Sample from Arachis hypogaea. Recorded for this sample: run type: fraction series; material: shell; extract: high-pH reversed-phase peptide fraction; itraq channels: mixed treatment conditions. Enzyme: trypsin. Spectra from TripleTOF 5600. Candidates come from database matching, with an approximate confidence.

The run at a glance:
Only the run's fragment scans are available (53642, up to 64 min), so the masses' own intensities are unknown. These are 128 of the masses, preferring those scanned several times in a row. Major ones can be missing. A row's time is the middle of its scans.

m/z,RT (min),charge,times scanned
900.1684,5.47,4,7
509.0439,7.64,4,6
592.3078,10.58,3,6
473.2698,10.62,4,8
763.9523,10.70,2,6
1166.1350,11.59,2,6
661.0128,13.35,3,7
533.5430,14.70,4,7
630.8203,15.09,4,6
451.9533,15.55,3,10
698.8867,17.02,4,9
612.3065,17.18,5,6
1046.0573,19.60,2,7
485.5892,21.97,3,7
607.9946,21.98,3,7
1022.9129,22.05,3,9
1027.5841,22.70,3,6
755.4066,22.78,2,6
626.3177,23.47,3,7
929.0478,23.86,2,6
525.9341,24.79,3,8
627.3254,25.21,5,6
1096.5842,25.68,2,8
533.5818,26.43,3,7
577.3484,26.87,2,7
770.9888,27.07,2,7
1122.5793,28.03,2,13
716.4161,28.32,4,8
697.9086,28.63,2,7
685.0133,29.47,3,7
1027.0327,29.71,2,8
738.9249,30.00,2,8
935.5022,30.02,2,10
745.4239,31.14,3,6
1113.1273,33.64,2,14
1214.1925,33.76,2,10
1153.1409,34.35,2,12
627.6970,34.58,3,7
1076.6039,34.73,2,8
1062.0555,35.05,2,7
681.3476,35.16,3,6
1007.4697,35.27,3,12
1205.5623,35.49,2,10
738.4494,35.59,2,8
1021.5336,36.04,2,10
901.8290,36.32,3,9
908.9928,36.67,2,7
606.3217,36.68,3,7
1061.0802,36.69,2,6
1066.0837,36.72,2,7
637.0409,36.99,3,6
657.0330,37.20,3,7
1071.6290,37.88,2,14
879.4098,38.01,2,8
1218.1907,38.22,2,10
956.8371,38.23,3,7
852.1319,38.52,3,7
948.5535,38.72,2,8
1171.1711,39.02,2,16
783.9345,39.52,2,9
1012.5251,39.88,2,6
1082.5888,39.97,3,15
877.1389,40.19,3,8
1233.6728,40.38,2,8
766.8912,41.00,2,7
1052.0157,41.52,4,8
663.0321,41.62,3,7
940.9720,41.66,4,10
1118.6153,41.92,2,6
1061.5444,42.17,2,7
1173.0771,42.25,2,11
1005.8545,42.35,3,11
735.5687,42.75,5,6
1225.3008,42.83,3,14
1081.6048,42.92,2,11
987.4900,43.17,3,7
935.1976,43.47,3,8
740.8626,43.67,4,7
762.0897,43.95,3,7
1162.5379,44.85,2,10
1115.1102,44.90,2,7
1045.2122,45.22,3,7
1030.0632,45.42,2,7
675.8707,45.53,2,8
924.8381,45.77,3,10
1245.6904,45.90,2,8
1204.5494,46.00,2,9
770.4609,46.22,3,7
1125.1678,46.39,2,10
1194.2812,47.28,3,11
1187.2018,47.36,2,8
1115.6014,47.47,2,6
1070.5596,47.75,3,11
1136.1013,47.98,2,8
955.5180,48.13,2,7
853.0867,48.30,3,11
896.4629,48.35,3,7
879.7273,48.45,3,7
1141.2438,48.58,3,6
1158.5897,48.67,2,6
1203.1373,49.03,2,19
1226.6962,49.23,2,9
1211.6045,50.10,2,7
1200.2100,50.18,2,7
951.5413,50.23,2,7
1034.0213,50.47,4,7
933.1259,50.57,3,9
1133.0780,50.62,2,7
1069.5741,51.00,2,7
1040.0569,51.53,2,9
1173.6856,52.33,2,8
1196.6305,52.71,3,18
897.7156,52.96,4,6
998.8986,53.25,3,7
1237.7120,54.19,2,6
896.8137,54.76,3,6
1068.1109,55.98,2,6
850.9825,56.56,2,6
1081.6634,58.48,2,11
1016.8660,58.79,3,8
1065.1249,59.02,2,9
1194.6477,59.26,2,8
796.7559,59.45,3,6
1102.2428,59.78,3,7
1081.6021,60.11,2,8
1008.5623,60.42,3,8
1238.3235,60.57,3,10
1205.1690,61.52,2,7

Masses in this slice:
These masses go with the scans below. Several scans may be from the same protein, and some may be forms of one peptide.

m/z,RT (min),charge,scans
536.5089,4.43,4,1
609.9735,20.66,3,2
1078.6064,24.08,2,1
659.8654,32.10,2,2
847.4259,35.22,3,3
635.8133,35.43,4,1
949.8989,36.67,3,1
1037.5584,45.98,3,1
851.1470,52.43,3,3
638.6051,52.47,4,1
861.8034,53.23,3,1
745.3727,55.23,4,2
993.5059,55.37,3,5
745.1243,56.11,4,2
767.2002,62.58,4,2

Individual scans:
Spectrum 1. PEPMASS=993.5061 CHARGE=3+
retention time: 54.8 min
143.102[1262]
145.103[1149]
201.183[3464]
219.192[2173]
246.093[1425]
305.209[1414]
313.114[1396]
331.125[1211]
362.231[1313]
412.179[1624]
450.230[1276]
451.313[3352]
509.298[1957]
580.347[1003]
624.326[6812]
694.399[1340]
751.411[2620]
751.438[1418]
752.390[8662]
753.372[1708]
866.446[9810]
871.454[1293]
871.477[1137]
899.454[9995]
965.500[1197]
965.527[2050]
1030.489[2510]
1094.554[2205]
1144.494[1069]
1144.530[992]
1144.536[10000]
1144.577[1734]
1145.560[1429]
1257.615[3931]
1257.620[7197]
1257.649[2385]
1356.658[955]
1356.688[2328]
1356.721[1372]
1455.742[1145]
Assignments:
451.313 → y1
580.347 → y2
694.399 → y3
751.411 → y4
866.446 → y5
965.527 → y6
1094.554 → y7
362.231 → b1
509.298 → b2
624.326 → b3
752.390 → b4
899.454 → b5
1030.489 → b6
1144.536 → b7
1257.620 → b8
1356.688 → b9
1455.742 → b10
753.372 → y11-H2O²⁺
871.454 → a5
313.114 → int. DNT-H2O
331.125 → int. DNT
305.209 → intact tag
Top hit: (+304.21)-GFDQFMNLVVDNTVEVN(+0.98)GNEK(+304.21) [high, 99%]

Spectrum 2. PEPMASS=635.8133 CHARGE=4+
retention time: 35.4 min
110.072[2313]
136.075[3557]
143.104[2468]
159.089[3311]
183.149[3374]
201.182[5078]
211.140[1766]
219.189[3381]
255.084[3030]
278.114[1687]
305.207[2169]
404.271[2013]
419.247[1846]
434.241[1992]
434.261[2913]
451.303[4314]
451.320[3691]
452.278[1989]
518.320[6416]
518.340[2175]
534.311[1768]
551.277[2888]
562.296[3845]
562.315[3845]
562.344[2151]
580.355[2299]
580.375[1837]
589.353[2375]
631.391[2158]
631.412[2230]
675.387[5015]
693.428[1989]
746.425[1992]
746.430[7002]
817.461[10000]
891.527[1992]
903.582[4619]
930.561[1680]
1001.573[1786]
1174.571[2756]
Assignments:
1174.571 → y10
518.320 → b2
631.412 → b3
110.072 → immonium H
136.075 → immonium Y
Top hit: (+304.21)-VNIVINYDMPDSADTYLHR [low, 50%] / (+304.21)-EARTWFNDGDGDDAYAK(+304.21) via the M+1 peak [very low, 5%]

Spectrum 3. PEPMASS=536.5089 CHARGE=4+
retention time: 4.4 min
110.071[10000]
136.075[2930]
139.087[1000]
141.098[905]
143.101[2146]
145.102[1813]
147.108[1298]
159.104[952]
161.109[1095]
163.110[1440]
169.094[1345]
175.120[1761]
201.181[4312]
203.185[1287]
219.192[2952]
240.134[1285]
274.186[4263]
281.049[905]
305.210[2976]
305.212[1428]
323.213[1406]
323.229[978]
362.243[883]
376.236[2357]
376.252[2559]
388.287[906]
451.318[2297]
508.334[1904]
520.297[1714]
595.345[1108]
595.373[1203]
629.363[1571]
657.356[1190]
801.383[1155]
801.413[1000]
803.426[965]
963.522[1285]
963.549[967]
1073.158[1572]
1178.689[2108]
Assignments:
175.120 → y1
274.186 → y2
801.413 → y7
520.297 → b3
657.356 → b4
629.363 → a4
110.071 → immonium H
305.210 → intact tag
Top hit: (+304.21)-GTGHPQWHHGAFHDVR [fairly high, 90%]

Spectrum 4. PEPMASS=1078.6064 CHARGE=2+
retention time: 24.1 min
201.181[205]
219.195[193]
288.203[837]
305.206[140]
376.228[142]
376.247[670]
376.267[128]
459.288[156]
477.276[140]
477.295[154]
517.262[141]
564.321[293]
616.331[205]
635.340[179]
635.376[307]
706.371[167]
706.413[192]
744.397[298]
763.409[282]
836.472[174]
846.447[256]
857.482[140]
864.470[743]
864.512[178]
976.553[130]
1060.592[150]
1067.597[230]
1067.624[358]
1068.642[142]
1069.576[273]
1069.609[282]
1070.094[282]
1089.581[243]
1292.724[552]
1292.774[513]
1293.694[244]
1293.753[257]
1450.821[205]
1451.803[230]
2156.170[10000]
Assignments:
288.203 → y2
616.331 → y5
744.397 → y6
857.482 → y7
1067.624 → y9
1292.724 → y11
1450.821 → y13
376.247 → b1
477.295 → b2
564.321 → b3
635.376 → b4
706.413 → b5
864.470 → b7
1089.581 → b9
459.288 → b2-H2O
846.447 → b7-H2O
836.472 → a7
1069.609 → p-H2O²⁺
1070.094 → p-NH3²⁺
Top hit: (+304.21)-ATSAAGTPQPLLQVNDLR [high, 99%]

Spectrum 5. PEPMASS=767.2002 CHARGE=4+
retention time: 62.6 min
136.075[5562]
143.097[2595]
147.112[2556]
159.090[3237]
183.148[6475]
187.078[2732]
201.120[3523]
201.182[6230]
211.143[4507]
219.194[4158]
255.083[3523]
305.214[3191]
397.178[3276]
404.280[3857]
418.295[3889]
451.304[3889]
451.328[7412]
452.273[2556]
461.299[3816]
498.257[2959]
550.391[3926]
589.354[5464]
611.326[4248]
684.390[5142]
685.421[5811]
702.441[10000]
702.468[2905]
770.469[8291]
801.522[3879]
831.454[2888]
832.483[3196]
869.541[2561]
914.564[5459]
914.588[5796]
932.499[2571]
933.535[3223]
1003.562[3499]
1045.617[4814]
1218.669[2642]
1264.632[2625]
Assignments:
550.391 → y2
770.469 → y4
869.541 → y5
1218.669 → y8
404.280 → b1
461.299 → b2
702.441 → b4
801.522 → b5
914.588 → b6
685.421 → b4-NH3
498.257 → int. PISEA
136.075 → immonium Y
305.214 → intact tag
Top hit: (+304.21)-VGIQVLPLLPISEALFSDVGYVK(+304.21) [fairly high, 90%]

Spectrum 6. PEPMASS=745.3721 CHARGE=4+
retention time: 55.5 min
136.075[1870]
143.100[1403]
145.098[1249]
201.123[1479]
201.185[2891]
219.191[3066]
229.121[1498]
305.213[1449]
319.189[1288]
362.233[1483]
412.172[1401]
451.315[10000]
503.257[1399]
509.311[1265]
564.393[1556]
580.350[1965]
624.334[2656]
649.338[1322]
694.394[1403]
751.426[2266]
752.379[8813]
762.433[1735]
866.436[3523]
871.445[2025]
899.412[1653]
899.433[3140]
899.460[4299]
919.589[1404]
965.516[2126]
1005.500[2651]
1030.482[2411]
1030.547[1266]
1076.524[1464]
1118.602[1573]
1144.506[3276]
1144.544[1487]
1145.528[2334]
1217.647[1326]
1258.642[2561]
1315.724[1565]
The same neutral mass as scan 1, at another charge. The peaks in common include that scan's b6, b7, y1, y2, y3, y4, y5 and y6.
Assignments:
451.315 → y1
580.350 → y2
694.394 → y3
751.426 → y4
866.436 → y5
965.516 → y6
362.233 → b1
509.311 → b2
624.334 → b3
752.379 → b4
899.460 → b5
1030.482 → b6
1144.544 → b7
201.123 → int. TV
305.213 → intact tag
Top hit: (+304.21)-GFDQFMNLVVDNTVEVN(+0.98)GNEK(+304.21) [high, 98%]

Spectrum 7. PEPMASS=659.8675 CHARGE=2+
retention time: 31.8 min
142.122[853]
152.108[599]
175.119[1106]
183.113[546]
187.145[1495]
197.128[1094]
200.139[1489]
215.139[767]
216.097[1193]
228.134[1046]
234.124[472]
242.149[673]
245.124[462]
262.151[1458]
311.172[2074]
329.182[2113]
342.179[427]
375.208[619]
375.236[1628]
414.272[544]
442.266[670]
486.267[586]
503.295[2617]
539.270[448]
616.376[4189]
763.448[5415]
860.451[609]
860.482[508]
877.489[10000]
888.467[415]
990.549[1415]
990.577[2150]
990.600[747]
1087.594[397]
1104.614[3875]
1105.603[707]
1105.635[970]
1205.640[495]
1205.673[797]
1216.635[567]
Assignments:
175.119 → y1
262.151 → y2
375.236 → y3
503.295 → y4
616.376 → y5
763.448 → y6
877.489 → y7
990.577 → y8
1104.614 → y9
1205.673 → y10
215.139 → b2
329.182 → b3
442.266 → b4
245.124 → y2-NH3
486.267 → y4-NH3
1087.594 → y9-NH3
197.128 → b2-H2O
311.172 → b3-H2O
187.145 → a2
414.272 → a4
200.139 → int. NL-CO
216.097 → int. TN
228.134 → int. NL
242.149 → int. LQ
342.179 → int. NLN
Top hit: LTNLNFLQISR [high, 99%]

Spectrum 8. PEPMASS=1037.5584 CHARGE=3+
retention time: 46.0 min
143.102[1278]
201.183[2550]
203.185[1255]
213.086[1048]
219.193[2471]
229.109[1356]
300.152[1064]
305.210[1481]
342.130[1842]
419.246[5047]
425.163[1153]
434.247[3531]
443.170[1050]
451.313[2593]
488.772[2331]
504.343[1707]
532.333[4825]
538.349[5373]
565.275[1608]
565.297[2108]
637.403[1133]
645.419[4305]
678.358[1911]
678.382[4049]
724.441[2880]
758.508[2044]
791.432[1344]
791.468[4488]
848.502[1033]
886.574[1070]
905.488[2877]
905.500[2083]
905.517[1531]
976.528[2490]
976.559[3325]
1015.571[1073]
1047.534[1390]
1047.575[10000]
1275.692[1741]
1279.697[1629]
Assignments: none made
Top hit: none found

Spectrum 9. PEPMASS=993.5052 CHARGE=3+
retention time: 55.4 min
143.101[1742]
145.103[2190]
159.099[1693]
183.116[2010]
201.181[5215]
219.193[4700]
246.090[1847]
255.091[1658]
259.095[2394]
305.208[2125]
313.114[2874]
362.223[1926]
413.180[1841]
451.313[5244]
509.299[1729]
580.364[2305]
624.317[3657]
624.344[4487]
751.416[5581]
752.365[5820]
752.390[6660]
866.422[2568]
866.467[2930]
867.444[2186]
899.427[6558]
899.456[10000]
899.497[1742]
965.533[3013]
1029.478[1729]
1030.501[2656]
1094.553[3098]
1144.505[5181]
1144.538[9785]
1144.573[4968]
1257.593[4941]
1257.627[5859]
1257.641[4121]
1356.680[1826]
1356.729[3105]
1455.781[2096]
The same precursor as scan 1. Shared peaks include that scan's b6, b7, b8, b9, y1, y4, y6 and y7.
Assignments:
451.313 → y1
580.364 → y2
751.416 → y4
866.467 → y5
965.533 → y6
1094.553 → y7
509.299 → b2
624.317 → b3
752.390 → b4
899.456 → b5
1030.501 → b6
1144.538 → b7
1257.627 → b8
1356.680 → b9
1455.781 → b10
246.090 → int. MN
Top hit: (+304.21)-GFDQFMNLVVDNTVEVN(+0.98)GNEK(+304.21) [high, 98%]

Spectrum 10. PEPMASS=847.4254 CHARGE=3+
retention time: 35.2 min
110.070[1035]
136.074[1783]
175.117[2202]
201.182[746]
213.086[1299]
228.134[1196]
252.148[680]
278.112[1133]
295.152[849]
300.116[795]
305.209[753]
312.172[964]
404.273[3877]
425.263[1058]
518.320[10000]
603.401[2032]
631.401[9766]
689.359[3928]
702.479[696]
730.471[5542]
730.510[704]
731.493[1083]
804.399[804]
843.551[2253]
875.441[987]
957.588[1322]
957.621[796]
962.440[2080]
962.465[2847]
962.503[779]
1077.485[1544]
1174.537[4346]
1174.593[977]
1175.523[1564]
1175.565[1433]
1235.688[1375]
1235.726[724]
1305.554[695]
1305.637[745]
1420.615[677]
Assignments:
175.117 → y1
312.172 → y2
425.263 → y3
689.359 → y5
804.399 → y6
875.441 → y7
962.465 → y8
1077.485 → y9
1174.537 → y10
1305.554 → y11
1420.615 → y12
404.273 → b1
518.320 → b2
631.401 → b3
730.471 → b4
843.551 → b5
957.588 → b6
1235.688 → b8
295.152 → y2-NH3
1174.593 → b18-H2O²⁺
603.401 → a3
702.479 → a4
213.086 → int. PD
228.134 → int. NI
278.112 → int. NY
300.116 → int. PDS
110.070 → immonium H
136.074 → immonium Y
305.209 → intact tag
Top hit: (+304.21)-VNIVINYDMPDSADTYLHR [high, 99%]

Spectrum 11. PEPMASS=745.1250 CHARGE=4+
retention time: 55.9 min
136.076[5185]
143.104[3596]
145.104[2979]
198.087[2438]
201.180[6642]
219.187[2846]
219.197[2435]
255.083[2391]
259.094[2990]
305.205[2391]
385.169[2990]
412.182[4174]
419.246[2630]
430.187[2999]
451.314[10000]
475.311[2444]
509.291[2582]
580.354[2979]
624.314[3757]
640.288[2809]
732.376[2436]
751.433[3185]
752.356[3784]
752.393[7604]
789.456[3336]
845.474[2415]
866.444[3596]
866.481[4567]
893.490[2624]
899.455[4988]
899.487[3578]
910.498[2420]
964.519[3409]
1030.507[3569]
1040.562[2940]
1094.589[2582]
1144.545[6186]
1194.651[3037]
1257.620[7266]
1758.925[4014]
Against scan 6, this peptide measures about 0.99 Da lighter. Recurring here: that scan's b4, b5, b7, y1, y2 and y4. Moved by the same mass: scan 6's y6 to 964.519.
Assignments:
451.314 → y1
580.354 → y2
751.433 → y4
964.519 → y6
752.393 → b4
899.455 → b5
1030.507 → b6
1144.545 → b7
1257.620 → b8
Top hit: (+304.21)-GFDQFMNLVVDNTVEVNGNEK(+304.21) [fairly high, 90%]

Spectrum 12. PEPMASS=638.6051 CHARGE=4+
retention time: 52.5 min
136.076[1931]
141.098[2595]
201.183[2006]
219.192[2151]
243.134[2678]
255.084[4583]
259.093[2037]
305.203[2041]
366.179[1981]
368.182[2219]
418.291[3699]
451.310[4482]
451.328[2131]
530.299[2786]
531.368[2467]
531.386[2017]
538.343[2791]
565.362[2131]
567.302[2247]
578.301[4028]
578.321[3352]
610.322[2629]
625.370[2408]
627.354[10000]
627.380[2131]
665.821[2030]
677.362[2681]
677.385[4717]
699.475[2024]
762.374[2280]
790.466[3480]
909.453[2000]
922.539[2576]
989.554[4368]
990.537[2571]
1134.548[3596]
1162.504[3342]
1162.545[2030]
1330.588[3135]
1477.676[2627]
Assignments:
451.310 → y1
538.343 → y2
625.370 → y3
922.539 → y6
578.301 → b3
677.385 → b4
790.466 → b5
989.554 → b8
Top hit: (+304.21)-SADVLAAGLLEVADPSLSSK(+304.21) [fairly high, 90%]

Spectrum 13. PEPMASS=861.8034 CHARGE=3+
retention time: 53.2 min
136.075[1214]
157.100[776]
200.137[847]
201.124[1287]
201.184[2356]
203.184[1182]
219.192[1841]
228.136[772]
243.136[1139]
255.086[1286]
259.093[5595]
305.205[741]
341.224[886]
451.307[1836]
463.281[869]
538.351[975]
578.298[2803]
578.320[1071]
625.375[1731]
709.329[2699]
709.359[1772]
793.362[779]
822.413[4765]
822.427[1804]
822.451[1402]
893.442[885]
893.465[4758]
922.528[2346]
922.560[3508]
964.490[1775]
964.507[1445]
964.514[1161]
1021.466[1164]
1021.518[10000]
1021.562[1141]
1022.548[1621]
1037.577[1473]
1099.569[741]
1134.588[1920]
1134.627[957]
Assignments:
538.351 → y2
625.375 → y3
922.560 → y6
1037.577 → y7
463.281 → b2
578.298 → b3
709.359 → b4
822.427 → b5
893.465 → b6
964.507 → b7
1021.518 → b8
1134.627 → b9
201.124 → int. SL
243.136 → int. LE
Top hit: (+304.21)-SADMLAAGLLEVADPSLSSK(+304.21) [high, 99%]

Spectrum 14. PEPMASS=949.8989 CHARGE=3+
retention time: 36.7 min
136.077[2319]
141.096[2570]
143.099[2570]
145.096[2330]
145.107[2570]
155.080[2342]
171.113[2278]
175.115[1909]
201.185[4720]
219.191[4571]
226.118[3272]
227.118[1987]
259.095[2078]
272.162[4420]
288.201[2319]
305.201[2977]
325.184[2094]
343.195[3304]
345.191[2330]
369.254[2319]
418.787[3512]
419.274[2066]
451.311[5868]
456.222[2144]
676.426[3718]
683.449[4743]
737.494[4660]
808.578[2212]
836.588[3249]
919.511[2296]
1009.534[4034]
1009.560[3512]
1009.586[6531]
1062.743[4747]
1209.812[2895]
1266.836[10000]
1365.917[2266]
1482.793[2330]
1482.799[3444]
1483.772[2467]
Assignments:
451.311 → y1
1009.560 → y6
1482.793 → y11
369.254 → b1²⁺
836.588 → b2
418.787 → b2²⁺
1062.743 → b4
1209.812 → b5
1266.836 → b6
1365.917 → b7
683.449 → b7²⁺
808.578 → a2
226.118 → int. PGA
325.184 → int. VPGA
Top hit: (+304.21)-K(+304.21)VIIFGVPGAFTPTC(+57.02)SLK(+304.21) [fairly high, 90%]

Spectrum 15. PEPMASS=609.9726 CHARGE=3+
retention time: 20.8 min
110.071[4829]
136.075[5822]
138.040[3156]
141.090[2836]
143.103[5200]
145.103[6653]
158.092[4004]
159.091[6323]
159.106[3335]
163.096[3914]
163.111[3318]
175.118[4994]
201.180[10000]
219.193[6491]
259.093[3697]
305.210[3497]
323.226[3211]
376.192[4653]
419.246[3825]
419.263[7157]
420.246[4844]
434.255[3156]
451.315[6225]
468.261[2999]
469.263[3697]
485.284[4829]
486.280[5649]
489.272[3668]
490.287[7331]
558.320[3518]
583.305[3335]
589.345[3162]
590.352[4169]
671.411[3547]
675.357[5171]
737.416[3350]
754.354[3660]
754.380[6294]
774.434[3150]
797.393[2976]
Assignments:
175.118 → y1
376.192 → y4
489.272 → y5
675.357 → y6
774.434 → y7
583.305 → b2
754.380 → b5
158.092 → y1-NH3
136.075 → immonium Y
159.091 → immonium W
305.210 → intact tag
Top hit: (+304.21)-YDGGGATQVWLGSGR [high, 99%]

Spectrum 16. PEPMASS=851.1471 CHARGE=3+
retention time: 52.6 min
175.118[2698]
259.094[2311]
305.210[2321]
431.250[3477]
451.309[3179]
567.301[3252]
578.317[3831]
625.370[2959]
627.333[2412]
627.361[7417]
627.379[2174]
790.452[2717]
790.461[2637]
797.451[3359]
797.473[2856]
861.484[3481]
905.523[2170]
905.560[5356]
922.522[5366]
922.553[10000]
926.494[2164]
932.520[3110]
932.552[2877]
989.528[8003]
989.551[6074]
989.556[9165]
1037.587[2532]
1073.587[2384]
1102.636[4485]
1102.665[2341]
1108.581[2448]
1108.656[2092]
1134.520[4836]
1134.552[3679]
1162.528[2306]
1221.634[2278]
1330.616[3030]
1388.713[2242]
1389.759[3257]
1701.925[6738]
Same neutral mass as scan 12, at another charge and at about the same time. Recurring here: scan 12's b5, b8, y1, y3 and y6.
Assignments:
451.309 → y1
625.370 → y3
922.553 → y6
1037.587 → y7
578.317 → b3
790.461 → b5
861.484 → b6
932.520 → b7
989.556 → b8
1102.636 → b9
905.523 → y6-NH3
305.210 → intact tag
Top hit: (+304.21)-SADVLAAGLLEVADPSLSSK(+304.21) [high, 99%]

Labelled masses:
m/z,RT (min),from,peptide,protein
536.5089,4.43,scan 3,(+304.21)-GTGHPQWHHGAFHDVR,DUF7906 domain-containing protein (A0A445EMB8)
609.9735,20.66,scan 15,(+304.21)-YDGGGATQVWLGSGR,DUF7906 domain-containing protein (A0A445EMB8)
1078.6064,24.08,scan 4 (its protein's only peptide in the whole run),(+304.21)-ATSAAGTPQPLLQVNDLR,ABC transporter domain-containing protein (A0A444ZZT3) (rests on one peptide)
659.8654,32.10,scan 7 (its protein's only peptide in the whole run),LTNLNFLQISR,Leucine-rich repeat-containing N-terminal plant-type domain-containing protein (A0A445CLA4) (rests on one peptide)
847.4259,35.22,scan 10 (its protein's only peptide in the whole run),(+304.21)-VNIVINYDMPDSADTYLHR,RNA helicase (A0A445EIW8) (rests on one peptide)
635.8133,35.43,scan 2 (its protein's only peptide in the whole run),(+304.21)-VNIVINYDMPDSADTYLHR (only a guess),"RNA helicase (A0A445EIW8), if the peptide is right (rests on one peptide)"
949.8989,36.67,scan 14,(+304.21)-K(+304.21)VIIFGVPGAFTPTC(+57.02)SLK(+304.21),Glutaredoxin-dependent peroxiredoxin (Q06H32)
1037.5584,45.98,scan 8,no label,-
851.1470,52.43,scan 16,(+304.21)-SADVLAAGLLEVADPSLSSK(+304.21),a variant or close relative of DUF7906 domain-containing protein (A0A445EMB8)
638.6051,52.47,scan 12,(+304.21)-SADVLAAGLLEVADPSLSSK(+304.21),a variant or close relative of DUF7906 domain-containing protein (A0A445EMB8)
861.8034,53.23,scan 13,(+304.21)-SADMLAAGLLEVADPSLSSK(+304.21),DUF7906 domain-containing protein (A0A445EMB8)
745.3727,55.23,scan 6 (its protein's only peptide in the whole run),(+304.21)-GFDQFMNLVVDNTVEVN(+0.98)GNEK(+304.21),Small nuclear ribonucleoprotein G (A0A445B1U5) (rests on one peptide)
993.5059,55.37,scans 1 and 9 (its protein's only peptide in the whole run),(+304.21)-GFDQFMNLVVDNTVEVN(+0.98)GNEK(+304.21),Small nuclear ribonucleoprotein G (A0A445B1U5) (rests on one peptide)
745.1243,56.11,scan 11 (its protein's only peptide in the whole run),(+304.21)-GFDQFMNLVVDNTVEVNGNEK(+304.21),Small nuclear ribonucleoprotein G (A0A445B1U5) (rests on one peptide)
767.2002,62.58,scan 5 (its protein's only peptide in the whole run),(+304.21)-VGIQVLPLLPISEALFSDVGYVK(+304.21),"glucan endo-1,3-beta-D-glucosidase (A0A445B271) (rests on one peptide)"

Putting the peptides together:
- Scans 3, 12, 13, 15 and 16: 4 peptides of DUF7906 domain-containing protein (Ahy_A01g001087, A0A445EMB8) or of its close relatives.